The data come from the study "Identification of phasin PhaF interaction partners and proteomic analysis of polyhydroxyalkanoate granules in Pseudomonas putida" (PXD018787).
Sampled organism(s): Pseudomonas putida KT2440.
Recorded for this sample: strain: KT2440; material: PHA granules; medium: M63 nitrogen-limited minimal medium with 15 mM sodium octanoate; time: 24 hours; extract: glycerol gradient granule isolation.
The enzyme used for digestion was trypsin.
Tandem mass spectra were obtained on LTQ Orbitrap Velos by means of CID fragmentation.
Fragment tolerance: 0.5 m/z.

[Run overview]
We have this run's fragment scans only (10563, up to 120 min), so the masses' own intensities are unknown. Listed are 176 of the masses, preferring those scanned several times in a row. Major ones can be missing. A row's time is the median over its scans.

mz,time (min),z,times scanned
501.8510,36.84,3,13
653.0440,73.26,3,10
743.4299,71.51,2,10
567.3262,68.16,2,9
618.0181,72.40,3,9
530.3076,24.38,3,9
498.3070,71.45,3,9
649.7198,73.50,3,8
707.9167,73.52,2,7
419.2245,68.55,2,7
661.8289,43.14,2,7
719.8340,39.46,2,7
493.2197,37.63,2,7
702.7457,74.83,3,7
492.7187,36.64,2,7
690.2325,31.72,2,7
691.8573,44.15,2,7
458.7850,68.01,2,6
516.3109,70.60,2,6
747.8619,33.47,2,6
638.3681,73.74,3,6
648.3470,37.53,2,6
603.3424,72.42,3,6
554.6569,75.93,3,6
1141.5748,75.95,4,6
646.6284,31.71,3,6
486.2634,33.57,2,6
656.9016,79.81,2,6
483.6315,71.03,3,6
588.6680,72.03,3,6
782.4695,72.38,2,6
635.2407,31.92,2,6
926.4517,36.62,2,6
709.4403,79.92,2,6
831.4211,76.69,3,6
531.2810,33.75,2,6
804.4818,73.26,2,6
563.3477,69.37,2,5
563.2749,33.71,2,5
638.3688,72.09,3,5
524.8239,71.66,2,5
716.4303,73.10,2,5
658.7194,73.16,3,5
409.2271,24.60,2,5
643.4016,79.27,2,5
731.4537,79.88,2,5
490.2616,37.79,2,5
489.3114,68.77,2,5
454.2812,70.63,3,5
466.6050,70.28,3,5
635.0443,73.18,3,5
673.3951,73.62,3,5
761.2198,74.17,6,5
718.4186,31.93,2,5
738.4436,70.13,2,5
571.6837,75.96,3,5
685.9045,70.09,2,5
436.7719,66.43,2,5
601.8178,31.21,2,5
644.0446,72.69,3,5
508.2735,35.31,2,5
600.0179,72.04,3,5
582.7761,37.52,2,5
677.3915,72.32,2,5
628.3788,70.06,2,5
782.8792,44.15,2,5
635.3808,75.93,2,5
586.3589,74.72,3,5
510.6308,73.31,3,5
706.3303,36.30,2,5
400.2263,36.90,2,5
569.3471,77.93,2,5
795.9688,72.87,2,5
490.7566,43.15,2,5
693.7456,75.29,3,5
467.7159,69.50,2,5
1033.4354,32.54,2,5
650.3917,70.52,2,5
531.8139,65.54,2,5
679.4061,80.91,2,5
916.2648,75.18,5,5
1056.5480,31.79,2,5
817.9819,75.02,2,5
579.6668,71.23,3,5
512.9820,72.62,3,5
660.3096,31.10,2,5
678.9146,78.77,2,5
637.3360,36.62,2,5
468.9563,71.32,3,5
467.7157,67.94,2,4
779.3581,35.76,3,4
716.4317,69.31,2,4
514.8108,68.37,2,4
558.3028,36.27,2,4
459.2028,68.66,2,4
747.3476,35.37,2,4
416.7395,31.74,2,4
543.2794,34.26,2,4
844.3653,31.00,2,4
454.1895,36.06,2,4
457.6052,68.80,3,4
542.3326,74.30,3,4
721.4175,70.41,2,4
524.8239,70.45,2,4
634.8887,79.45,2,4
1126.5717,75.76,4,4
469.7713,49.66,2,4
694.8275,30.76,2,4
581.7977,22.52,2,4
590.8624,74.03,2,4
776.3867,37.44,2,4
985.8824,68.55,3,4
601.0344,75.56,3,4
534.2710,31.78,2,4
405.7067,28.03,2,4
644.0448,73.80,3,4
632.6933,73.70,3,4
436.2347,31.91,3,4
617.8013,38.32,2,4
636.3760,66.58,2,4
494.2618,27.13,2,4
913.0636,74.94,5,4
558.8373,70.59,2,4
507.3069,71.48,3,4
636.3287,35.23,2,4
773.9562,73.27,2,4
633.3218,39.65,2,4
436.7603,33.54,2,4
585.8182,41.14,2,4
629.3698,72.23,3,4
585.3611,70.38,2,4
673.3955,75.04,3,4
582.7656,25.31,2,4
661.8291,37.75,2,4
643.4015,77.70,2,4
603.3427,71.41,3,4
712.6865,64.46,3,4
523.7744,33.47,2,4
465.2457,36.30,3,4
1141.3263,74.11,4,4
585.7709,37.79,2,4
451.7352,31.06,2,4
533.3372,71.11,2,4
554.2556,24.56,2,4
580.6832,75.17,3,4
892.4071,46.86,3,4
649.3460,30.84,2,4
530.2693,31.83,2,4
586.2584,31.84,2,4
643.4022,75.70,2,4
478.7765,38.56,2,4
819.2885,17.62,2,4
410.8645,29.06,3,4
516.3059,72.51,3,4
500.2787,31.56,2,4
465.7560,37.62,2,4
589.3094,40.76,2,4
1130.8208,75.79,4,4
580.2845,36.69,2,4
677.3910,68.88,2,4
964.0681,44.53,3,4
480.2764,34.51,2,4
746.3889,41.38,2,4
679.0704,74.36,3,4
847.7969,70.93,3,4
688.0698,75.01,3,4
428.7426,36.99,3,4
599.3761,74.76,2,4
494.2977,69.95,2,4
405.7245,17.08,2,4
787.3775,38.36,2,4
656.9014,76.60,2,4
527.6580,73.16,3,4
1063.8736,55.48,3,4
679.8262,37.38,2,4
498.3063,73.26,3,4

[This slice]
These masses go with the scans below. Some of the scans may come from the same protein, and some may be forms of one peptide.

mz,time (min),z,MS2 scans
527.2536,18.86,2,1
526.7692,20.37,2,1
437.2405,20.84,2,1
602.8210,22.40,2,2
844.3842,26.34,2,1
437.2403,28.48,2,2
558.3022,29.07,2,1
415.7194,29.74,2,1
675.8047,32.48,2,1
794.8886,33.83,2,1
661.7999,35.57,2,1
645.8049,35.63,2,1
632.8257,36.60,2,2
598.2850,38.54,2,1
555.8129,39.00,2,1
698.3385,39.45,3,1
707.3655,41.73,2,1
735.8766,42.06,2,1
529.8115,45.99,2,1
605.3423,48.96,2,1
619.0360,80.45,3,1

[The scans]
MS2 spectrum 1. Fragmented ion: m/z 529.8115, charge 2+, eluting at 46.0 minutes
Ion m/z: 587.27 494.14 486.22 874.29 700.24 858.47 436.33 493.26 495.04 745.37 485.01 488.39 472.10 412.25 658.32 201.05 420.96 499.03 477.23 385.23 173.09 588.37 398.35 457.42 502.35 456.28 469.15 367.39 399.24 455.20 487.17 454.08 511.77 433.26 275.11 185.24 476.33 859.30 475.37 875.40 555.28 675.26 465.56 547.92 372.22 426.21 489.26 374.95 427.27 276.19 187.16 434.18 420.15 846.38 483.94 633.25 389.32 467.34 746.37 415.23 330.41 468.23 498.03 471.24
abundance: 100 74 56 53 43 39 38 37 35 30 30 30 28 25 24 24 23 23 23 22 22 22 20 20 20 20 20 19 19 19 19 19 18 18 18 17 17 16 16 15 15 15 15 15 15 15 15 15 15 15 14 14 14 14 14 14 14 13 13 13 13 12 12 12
Best match: SLGTLTTPLR
Chance of being right: 0.99
Protein: CHAD domain-containing protein (PP_2307, Q88KI3)
Labelled peaks: 173.09 = a2, 201.05 = b2, 385.23 = y3, 472.10 = b5, 486.22 = y4, 487.17 = y4 M+1, 555.28 = b6-H2O, 587.27 = y5, 588.37 = y5 M+1, 700.24 = y6, 858.47 = y8, 859.30 = y8 M+1

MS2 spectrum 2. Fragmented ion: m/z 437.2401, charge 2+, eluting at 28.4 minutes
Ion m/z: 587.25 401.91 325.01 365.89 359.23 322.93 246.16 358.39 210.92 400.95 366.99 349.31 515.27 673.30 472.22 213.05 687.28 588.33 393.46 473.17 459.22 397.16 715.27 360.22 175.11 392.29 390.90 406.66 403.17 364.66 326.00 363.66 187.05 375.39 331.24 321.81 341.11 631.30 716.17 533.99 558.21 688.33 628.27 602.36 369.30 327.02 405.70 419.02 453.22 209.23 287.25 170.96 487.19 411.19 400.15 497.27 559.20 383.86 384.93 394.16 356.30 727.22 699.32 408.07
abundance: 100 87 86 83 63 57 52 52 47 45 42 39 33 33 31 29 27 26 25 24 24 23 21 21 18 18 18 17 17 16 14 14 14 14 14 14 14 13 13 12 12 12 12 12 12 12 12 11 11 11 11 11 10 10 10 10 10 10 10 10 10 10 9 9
Best match: ASQDIIAR
Chance of being right: 0.99
Protein: Formate dehydrogenase iron-sulfur subunit (fdoH, Q88QK1)
Labelled peaks: 175.11 = y1, 246.16 = y2, 287.25 = b3, 358.39 = y6 2+, 359.23 = y3, 360.22 = y3 M+1, 401.91 = y7 2+ or b4, 472.22 = y4, 497.27 = b5-H2O, 515.27 = b5, 587.25 = y5, 588.33 = y5 M+1, 628.27 = b6, 699.32 = b7, 715.27 = y6, 716.17 = y6 M+1

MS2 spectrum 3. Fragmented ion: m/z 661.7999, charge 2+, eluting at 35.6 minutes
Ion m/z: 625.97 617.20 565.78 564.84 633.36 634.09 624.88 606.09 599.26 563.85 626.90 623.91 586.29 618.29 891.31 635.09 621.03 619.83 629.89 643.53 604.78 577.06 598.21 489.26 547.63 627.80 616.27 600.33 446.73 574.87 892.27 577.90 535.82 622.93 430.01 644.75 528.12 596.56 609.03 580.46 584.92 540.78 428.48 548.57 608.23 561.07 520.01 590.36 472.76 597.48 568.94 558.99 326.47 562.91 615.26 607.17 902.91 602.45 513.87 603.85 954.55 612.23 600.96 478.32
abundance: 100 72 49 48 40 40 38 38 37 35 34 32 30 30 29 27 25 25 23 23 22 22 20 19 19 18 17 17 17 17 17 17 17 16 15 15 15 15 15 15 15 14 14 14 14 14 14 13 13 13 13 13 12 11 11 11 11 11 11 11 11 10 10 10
Best match: not identified

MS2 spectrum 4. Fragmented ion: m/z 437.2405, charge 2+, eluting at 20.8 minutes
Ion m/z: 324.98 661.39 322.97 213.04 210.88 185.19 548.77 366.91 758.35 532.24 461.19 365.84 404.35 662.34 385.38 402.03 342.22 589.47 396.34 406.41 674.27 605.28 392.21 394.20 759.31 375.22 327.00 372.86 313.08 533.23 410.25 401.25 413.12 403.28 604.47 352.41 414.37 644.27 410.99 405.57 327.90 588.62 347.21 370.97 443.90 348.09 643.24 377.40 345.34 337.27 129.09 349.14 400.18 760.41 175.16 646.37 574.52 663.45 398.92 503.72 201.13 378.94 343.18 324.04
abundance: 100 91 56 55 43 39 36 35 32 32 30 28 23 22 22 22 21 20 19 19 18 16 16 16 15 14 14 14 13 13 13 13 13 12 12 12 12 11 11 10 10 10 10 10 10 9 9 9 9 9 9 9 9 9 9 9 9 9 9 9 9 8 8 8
Best match: LVEAGTQR
Chance of being right: 0.99
Protein: Probable alpha-L-glutamate ligase (rimK, Q88R85)
Labelled peaks: 175.16 = y1, 185.19 = a2, 213.04 = b2, 342.22 = b3, 404.35 = y3, 413.12 = b4, 461.19 = y4, 532.24 = y5, 533.23 = y5 M+1, 661.39 = y6, 662.34 = y6 M+1

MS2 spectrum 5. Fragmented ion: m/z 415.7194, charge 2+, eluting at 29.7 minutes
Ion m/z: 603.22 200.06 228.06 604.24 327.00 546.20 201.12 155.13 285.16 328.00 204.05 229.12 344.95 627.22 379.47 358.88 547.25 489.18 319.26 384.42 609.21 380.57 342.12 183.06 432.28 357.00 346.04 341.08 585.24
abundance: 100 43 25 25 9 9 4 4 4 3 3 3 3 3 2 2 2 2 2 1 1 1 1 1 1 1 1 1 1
Best match: no peptide assigned

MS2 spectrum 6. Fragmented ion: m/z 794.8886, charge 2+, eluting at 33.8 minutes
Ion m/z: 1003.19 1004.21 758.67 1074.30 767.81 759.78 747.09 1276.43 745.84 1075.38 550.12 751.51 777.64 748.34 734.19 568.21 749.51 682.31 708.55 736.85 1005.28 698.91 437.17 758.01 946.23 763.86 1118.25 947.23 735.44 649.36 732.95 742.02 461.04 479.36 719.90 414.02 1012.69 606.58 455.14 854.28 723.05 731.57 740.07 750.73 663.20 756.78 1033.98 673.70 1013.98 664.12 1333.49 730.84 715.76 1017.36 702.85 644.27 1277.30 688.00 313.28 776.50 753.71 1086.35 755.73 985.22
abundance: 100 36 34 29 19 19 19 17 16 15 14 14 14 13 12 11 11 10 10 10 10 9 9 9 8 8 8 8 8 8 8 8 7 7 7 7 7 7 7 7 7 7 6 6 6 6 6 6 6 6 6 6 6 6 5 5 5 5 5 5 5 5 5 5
Best match: no reliable match

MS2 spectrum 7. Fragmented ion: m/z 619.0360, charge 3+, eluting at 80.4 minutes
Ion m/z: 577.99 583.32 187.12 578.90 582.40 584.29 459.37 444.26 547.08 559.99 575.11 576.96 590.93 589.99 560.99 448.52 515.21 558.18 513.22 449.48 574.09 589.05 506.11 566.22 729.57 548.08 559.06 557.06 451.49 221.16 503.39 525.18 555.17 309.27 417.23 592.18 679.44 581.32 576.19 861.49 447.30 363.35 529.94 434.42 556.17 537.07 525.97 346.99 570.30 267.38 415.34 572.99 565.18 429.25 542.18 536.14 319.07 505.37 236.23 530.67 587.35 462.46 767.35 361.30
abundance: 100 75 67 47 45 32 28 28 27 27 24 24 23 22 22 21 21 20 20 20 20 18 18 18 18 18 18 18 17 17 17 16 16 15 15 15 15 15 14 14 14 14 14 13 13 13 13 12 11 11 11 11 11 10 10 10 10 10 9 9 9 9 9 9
Best match: no confident match

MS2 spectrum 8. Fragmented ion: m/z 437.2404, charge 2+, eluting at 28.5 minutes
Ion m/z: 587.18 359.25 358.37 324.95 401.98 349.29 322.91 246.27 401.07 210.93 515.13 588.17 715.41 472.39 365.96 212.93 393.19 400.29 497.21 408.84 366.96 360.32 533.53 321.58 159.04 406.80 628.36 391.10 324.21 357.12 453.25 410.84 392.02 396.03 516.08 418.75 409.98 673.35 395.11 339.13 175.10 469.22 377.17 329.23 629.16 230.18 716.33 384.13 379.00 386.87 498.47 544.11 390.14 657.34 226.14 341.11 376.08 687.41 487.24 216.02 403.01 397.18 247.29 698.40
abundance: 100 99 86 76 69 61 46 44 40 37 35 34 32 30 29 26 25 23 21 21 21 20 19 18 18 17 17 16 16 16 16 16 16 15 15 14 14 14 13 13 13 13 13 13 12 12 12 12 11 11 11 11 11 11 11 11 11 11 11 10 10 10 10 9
The same precursor as scan 2 and at about the same time. Shared peaks include that scan's b6, y1, y2, y3, y4, y5, y6 and y6 2+.
Best match: ASQDIIAR
Chance of being right: 0.99
Protein: Formate dehydrogenase iron-sulfur subunit (fdoH, Q88QK1)
Labelled peaks: 159.04 = b2, 175.10 = y1, 246.27 = y2, 358.37 = y6 2+, 359.25 = y3, 360.32 = y3 M+1, 384.13 = b4-H2O, 401.98 = y7 2+ or b4, 472.39 = y4, 497.21 = b5-H2O, 515.13 = b5, 516.08 = b5 M+1, 587.18 = y5, 588.17 = y5 M+1, 628.36 = b6, 715.41 = y6, 716.33 = y6 M+1

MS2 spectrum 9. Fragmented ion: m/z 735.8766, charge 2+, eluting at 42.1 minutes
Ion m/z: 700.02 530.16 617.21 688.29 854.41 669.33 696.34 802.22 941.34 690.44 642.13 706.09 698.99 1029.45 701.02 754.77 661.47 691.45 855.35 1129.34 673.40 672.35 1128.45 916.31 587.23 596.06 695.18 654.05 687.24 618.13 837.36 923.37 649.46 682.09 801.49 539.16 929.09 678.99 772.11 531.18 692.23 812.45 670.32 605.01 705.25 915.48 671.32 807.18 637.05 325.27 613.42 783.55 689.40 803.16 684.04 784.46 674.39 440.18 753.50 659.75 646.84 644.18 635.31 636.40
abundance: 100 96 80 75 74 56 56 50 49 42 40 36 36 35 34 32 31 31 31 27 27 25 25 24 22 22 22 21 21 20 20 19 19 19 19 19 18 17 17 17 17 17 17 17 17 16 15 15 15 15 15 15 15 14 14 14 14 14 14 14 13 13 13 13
Best match: (cam)-ATIVNLNASPEER
Chance of being right: 0.50
Protein: Small ribosomal subunit protein uS14 (rpsN, Q88QM2), if the peptide is right
Labelled peaks: 530.16 = y4, 531.18 = y4 M+1, 539.16 = b5-NH3, 617.21 = y5, 618.13 = y5 M+1, 669.33 = b6, 670.32 = b6 M+1, 688.29 = y6, 689.40 = y6 M+1, 802.22 = y7, 803.16 = y7 M+1, 837.36 = b8-NH3, 854.41 = b8, 855.35 = b8 M+1, 915.48 = y8, 923.37 = b9-H2O, 941.34 = b9, 1029.45 = y9, 1128.45 = y10

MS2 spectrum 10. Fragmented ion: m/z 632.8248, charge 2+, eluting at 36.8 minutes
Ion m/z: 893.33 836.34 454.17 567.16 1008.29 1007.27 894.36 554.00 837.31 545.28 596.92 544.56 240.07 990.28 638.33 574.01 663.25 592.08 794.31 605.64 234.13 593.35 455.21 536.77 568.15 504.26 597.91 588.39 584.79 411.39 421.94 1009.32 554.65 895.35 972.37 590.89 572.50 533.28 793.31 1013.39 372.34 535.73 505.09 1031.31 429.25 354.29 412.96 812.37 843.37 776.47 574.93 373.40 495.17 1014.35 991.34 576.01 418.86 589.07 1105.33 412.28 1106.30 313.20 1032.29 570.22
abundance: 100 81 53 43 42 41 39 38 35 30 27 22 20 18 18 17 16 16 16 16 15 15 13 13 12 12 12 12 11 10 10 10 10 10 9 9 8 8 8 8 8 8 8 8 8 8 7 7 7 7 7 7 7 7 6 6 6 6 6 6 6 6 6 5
Best match: ASVNGPTALGYSK
Chance of being right: 0.99
Protein: Outer membrane protein OprG (oprG, Q88QI8)
Labelled peaks: 234.13 = y2, 240.07 = b3-H2O, 372.34 = b4, 418.86 = y8 2+, 429.25 = b5, 454.17 = y4, 455.21 = y4 M+1, 504.26 = y10 2+, 554.00 = y11 2+, 567.16 = y5, 568.15 = y5 M+1, 638.33 = y6, 793.31 = b9-H2O, 794.31 = b9-NH3, 836.34 = y8, 837.31 = y8 M+1, 893.33 = y9, 894.36 = y9 M+1, 1007.27 = y10, 1013.39 = b11-H2O, 1031.31 = b11, 1032.29 = b11 M+1

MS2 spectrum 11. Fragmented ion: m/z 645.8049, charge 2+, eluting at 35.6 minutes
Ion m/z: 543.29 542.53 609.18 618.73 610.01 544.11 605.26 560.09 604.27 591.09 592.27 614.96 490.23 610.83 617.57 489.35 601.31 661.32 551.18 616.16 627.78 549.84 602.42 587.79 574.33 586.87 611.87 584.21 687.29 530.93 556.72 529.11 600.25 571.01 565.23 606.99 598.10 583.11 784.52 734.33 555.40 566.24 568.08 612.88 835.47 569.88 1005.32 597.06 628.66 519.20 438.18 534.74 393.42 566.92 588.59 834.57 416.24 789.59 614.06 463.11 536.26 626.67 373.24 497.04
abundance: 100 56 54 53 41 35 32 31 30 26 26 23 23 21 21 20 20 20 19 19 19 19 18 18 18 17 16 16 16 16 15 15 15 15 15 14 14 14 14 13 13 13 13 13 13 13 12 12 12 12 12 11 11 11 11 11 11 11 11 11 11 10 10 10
Best match: GEVSEQTAWQR
Chance of being right: 0.99
Protein: CN hydrolase domain-containing protein (PP_2005, Q88LD0)
Labelled peaks: 373.24 = b4, 489.35 = y3, 560.09 = y4, 661.32 = y5, 789.59 = y6, 1005.32 = y8

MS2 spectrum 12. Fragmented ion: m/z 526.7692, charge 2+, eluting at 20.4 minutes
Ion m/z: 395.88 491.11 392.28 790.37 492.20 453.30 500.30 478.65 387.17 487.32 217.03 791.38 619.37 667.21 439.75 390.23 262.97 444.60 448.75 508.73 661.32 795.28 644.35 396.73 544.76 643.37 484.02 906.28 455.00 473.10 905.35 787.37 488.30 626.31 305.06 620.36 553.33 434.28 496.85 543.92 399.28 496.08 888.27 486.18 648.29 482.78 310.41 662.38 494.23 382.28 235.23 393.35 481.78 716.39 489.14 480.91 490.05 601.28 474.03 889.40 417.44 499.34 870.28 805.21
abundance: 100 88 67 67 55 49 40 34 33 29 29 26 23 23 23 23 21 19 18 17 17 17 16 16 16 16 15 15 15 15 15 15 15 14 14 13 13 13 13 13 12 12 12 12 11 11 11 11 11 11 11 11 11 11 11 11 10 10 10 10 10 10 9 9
Best match: FDGNKVSGTK
Chance of being right: 0.99
Protein: Outer membrane protein OprG (oprG, Q88QI8)
Labelled peaks: 262.97 = b2, 305.06 = y3, 392.28 = y4, 393.35 = y4 M+1, 395.88 = y8 2+, 434.28 = b4, 453.30 = y9 2+, 491.11 = y5, 619.37 = y6, 643.37 = b6-H2O, 644.35 = b6-NH3, 661.32 = b6, 787.37 = b8-H2O, 790.37 = y8, 791.38 = y8 M+1, 805.21 = b8, 905.35 = y9, 906.28 = b9

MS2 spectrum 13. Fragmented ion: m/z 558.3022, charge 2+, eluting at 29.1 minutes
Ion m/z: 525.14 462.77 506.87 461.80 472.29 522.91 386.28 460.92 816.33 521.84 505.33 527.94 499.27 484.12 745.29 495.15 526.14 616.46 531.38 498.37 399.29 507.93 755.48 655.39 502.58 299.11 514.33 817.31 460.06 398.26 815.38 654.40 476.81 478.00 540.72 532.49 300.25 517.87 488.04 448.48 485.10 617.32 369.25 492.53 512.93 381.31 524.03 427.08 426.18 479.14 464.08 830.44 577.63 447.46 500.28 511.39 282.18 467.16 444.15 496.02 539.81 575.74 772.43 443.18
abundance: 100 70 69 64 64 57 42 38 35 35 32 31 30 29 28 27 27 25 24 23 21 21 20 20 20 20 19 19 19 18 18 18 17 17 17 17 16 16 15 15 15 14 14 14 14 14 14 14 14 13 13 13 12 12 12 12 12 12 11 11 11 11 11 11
Best match: SATTTVPPSVR
Chance of being right: 0.90
Protein: Formate dehydrogenase iron-sulfur subunit (fdoH, Q88QK1)
Labelled peaks: 444.15 = b5-H2O, 654.40 = y6, 755.48 = y7 or b8

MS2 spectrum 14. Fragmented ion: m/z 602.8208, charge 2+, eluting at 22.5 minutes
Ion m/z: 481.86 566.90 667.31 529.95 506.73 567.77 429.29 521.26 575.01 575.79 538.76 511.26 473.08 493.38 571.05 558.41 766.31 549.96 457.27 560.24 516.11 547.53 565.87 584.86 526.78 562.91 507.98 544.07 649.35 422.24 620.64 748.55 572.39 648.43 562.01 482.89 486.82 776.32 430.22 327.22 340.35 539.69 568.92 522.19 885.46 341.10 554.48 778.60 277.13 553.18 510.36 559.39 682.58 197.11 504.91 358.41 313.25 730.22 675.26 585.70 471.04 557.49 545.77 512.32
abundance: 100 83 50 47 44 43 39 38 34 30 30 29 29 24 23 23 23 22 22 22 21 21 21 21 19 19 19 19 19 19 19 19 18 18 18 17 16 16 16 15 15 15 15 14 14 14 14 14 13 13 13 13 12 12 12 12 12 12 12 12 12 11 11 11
Best match: GANPVVHTPQGK
Chance of being right: 0.99
Protein: Gamma-glutamylputrescine oxidase (puuB, Q88K44)
Labelled peaks: 422.24 = b5-NH3, 429.29 = y4, 430.22 = y4 M+1, 481.86 = y9 2+, 538.76 = y10 2+, 667.31 = y6, 675.26 = b7, 766.31 = y7, 776.32 = b8

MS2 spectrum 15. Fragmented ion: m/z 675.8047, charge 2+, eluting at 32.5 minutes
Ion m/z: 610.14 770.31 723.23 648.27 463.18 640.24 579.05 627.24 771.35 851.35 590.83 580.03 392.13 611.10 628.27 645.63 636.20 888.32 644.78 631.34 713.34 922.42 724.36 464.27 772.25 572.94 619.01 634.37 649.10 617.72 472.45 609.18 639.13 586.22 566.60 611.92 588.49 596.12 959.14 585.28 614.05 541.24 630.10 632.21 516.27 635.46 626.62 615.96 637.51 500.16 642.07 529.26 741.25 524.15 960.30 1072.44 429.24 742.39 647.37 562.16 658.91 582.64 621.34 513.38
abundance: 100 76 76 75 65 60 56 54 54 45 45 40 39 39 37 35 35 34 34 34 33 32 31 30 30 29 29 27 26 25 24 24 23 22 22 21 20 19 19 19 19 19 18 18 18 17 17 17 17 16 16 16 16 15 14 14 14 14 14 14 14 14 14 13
Best match: AVEEAQLM(ox)AGC(cam)R
Chance of being right: 0.99
Protein: Cell division protein FtsA (ftsA, Q88N72)
Labelled peaks: 392.13 = y3, 429.24 = b4, 463.18 = y4, 500.16 = b5, 590.83 = y10 2+, 610.14 = y5, 611.10 = y5 M+1, 640.24 = y11 2+, 723.23 = y6, 724.36 = y6 M+1, 741.25 = b7, 851.35 = y7, 888.32 = b8, 922.42 = y8

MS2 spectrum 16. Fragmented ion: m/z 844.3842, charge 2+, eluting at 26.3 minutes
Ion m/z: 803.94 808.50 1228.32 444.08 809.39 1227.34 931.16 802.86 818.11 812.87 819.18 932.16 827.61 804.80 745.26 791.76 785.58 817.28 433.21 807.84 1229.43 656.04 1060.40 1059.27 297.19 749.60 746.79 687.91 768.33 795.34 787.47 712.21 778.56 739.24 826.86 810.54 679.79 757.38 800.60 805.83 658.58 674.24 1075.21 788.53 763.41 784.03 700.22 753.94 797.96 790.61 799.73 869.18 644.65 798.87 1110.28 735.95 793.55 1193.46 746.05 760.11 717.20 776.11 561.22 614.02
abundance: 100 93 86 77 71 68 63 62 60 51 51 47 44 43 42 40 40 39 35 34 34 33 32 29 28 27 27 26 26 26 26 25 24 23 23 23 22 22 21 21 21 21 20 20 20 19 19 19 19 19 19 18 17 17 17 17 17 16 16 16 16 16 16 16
Best match: QGQM(ox)PAQEQLQGNDK
Chance of being right: 0.99
Protein: Cbb3-type cytochrome c oxidase subunit (ccoP-II, Q88F41)
Labelled peaks: 433.21 = y4, 561.22 = y5, 614.02 = y11 2+, 674.24 = y6, 687.91 = y12 2+, 739.24 = b7-H2O, 869.18 = b8-NH3, 931.16 = y8, 932.16 = y8 M+1, 1059.27 = y9, 1110.28 = b10-NH3, 1227.34 = y11

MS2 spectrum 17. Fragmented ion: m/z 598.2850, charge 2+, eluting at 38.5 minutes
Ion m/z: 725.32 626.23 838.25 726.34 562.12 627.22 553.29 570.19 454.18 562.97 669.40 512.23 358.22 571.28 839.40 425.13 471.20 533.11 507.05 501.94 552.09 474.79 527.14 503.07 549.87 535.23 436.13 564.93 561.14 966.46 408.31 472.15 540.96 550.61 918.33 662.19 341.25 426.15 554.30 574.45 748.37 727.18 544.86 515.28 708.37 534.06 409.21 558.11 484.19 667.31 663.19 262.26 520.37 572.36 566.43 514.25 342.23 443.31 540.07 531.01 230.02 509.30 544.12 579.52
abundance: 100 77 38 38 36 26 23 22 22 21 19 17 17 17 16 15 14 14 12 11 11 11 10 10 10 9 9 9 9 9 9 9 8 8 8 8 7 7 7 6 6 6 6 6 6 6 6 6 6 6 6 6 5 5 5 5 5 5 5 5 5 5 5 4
Best match: N(deam)GGQIVNSYSR
Chance of being right: 0.90
Protein: Gamma-glutamylputrescine oxidase (puuB, Q88K44)
Labelled peaks: 230.02 = b3, 358.22 = b4, 425.13 = y3, 454.18 = b5-NH3, 471.20 = b5, 512.23 = y4, 540.96 = y10 2+, 553.29 = b6-NH3, 554.30 = b6-NH3 M+1, 570.19 = b6, 626.23 = y5, 627.22 = y5 M+1, 667.31 = b7-NH3, 708.37 = y6-NH3, 725.32 = y6, 726.34 = y6 M+1, 838.25 = y7, 839.40 = y7 M+1, 966.46 = y8

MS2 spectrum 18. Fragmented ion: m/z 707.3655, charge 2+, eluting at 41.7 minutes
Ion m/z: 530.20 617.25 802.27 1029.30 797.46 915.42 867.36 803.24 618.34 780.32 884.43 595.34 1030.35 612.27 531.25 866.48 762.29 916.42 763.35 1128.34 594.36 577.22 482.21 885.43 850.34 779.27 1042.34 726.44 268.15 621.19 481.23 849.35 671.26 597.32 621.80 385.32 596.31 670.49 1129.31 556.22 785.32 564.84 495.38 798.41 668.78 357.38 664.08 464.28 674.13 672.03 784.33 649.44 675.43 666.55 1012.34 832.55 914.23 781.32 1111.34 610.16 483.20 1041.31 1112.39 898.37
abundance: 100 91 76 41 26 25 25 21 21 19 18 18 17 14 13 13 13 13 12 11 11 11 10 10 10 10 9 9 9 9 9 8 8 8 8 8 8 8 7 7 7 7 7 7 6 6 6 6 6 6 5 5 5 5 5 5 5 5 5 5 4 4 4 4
Best match: ATIVNLNASPEER
Chance of being right: 0.99
Protein: Small ribosomal subunit protein uS14 (rpsN, Q88QM2)
Labelled peaks: 268.15 = b3-H2O, 385.32 = b4, 481.23 = b5-H2O, 482.21 = b5-NH3, 483.20 = b5-NH3 M+1, 530.20 = y4, 531.25 = y4 M+1, 564.84 = y10 2+, 594.36 = b6-H2O, 595.34 = b6-NH3, 596.31 = b6-NH3 M+1, 612.27 = b6, 617.25 = y5, 618.34 = y5 M+1, 621.19 = y11 2+, 671.26 = y6-NH3, 726.44 = b7, 780.32 = b8-NH3, 781.32 = b8-NH3 M+1, 784.33 = y7-H2O, 785.32 = y7-NH3, 797.46 = b8, 798.41 = b8 M+1, 802.27 = y7, 803.24 = y7 M+1, 866.48 = b9-H2O, 867.36 = b9-NH3, 884.43 = b9, 885.43 = b9 M+1, 898.37 = y8-NH3, 915.42 = y8, 916.42 = y8 M+1, 1012.34 = y9-NH3, 1029.30 = y9, 1030.35 = y9 M+1

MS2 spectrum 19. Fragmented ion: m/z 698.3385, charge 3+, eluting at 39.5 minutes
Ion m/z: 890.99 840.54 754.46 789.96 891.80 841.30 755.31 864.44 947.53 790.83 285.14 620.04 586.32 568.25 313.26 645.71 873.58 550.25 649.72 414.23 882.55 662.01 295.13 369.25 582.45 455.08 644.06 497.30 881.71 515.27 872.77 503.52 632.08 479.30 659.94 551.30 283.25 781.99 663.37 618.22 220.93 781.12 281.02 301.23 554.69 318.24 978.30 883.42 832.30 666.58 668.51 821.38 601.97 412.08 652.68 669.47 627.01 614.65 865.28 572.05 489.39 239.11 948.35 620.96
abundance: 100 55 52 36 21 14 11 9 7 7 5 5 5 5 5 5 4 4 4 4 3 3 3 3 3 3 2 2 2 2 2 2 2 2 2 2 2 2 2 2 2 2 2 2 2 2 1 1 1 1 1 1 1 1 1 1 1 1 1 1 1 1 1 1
Best match: AGAITTAPNESSGDLKFDGNK
Chance of being right: 0.90
Protein: Outer membrane protein OprG (oprG, Q88QI8)
Labelled peaks: 295.13 = b4-H2O, 313.26 = b4, 414.23 = b5, 515.27 = b6, 568.25 = b7-H2O, 586.32 = b7, 754.46 = y14 2+, 789.96 = y15 2+, 840.54 = y16 2+, 890.99 = y17 2+, 947.53 = y18 2+

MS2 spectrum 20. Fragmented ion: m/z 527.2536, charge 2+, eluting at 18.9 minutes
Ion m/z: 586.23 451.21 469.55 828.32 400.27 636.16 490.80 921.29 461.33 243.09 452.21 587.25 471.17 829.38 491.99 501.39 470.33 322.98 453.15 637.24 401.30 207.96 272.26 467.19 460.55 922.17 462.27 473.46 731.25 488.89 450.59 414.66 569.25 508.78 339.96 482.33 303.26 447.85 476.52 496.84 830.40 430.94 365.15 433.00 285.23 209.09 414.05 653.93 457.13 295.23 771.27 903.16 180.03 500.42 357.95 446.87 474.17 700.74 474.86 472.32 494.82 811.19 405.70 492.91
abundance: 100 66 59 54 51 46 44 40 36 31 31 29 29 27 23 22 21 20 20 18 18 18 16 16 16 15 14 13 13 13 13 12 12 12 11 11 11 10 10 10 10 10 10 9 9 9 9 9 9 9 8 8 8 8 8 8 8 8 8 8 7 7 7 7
Best match: QPGGQGEQRP
Chance of being right: 0.99
Protein: Formate dehydrogenase iron-sulfur subunit (fdoH, Q88QK1)
Labelled peaks: 207.96 = b2-H2O, 272.26 = y2, 322.98 = b4-NH3, 339.96 = b4, 357.95 = y6 2+, 400.27 = y3, 401.30 = y3 M+1, 405.70 = y8-H2O 2+, 414.66 = y8 2+, 451.21 = b5-NH3, 569.25 = y5-NH3, 586.23 = y5, 587.25 = y5 M+1, 771.27 = y7, 828.32 = y8, 829.38 = y8 M+1

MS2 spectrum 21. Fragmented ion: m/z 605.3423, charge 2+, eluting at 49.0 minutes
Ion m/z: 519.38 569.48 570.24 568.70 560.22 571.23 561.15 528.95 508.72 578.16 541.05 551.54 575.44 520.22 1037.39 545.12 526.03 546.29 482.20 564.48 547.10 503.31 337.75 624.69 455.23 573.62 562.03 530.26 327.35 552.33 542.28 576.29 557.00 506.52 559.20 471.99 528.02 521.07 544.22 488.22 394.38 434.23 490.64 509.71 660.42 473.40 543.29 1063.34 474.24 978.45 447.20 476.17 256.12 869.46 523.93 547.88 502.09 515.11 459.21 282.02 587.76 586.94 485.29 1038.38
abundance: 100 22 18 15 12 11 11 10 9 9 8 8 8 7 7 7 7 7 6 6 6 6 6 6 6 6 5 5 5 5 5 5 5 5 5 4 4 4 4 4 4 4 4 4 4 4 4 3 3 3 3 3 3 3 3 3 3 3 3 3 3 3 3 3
Best match: ATPAANPLDVIK
Chance of being right: 0.95
Protein: Multidrug efflux RND transporter (PP_0906, Q88PE4)
Labelled peaks: 519.38 = y10 2+, 569.48 = y5-H2O, 869.46 = y8

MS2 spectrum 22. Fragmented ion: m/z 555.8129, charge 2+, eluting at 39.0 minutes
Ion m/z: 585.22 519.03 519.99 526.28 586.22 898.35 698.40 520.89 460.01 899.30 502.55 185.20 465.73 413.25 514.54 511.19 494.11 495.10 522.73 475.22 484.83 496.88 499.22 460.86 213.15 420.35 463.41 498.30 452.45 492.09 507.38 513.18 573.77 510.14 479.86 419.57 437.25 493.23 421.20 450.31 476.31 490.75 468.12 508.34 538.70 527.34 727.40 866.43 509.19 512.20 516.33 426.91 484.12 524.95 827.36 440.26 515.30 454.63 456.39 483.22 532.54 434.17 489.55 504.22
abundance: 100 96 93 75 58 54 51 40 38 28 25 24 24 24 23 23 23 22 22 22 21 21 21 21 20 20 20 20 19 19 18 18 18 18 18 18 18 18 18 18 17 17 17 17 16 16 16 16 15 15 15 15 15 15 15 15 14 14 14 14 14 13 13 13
Best match: LVAELPQGARG
Chance of being right: 0.99
Protein: Uricase/urate oxidase (puuD, Q88IA0)
Labelled peaks: 185.20 = a2, 213.15 = b2, 413.25 = b4, 499.22 = y10 2+, 526.28 = b5, 527.34 = b5 M+1, 585.22 = y6, 698.40 = y7, 827.36 = y8, 898.35 = y9, 899.30 = y9 M+1

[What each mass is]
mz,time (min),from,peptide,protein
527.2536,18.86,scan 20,QPGGQGEQRP,fdoH
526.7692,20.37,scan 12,FDGNKVSGTK,oprG
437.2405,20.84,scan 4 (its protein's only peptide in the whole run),LVEAGTQR,rimK (rests on one peptide)
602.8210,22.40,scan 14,GANPVVHTPQGK,puuB
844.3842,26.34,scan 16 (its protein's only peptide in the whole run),QGQM(ox)PAQEQLQGNDK,ccoP-II (rests on one peptide)
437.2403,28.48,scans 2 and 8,ASQDIIAR,fdoH
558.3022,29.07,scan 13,SATTTVPPSVR,fdoH
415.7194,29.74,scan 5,unknown,-
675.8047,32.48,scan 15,AVEEAQLM(ox)AGC(cam)R,ftsA
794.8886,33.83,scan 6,unknown,-
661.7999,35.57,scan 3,unknown,-
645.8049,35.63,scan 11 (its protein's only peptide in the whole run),GEVSEQTAWQR,CN hydrolase domain-containing protein (Q88LD0) (rests on one peptide)
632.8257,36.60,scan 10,ASVNGPTALGYSK,oprG
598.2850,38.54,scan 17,N(deam)GGQIVNSYSR,puuB
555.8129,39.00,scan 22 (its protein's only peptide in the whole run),LVAELPQGARG,puuD (rests on one peptide)
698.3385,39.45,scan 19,AGAITTAPNESSGDLKFDGNK,oprG
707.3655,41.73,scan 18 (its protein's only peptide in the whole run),ATIVNLNASPEER,rpsN (rests on one peptide)
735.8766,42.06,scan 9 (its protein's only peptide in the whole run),(cam)-ATIVNLNASPEER (uncertain),"rpsN, if the peptide is right (rests on one peptide)"
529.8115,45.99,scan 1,SLGTLTTPLR,CHAD domain-containing protein (Q88KI3)
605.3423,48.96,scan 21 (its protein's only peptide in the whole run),ATPAANPLDVIK,Multidrug efflux RND transporter (Q88PE4) (rests on one peptide)
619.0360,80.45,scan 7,unknown,-

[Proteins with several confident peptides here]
- Scans 2, 8, 13 and 20: 3 peptides of Formate dehydrogenase iron-sulfur subunit (fdoH, Q88QK1). These scans cover residues 2-20 and 307-316 of its 316 residues.
- Scans 10, 12 and 19: 3 peptides of Outer membrane protein OprG (oprG, Q88QI8). These scans cover residues 32-57 and 195-207 of its 227 residues.
- Scans 14 and 17: 2 peptides of Gamma-glutamylputrescine oxidase (puuB, Q88K44). These scans cover residues 71-81 and 215-226 of its 427 residues.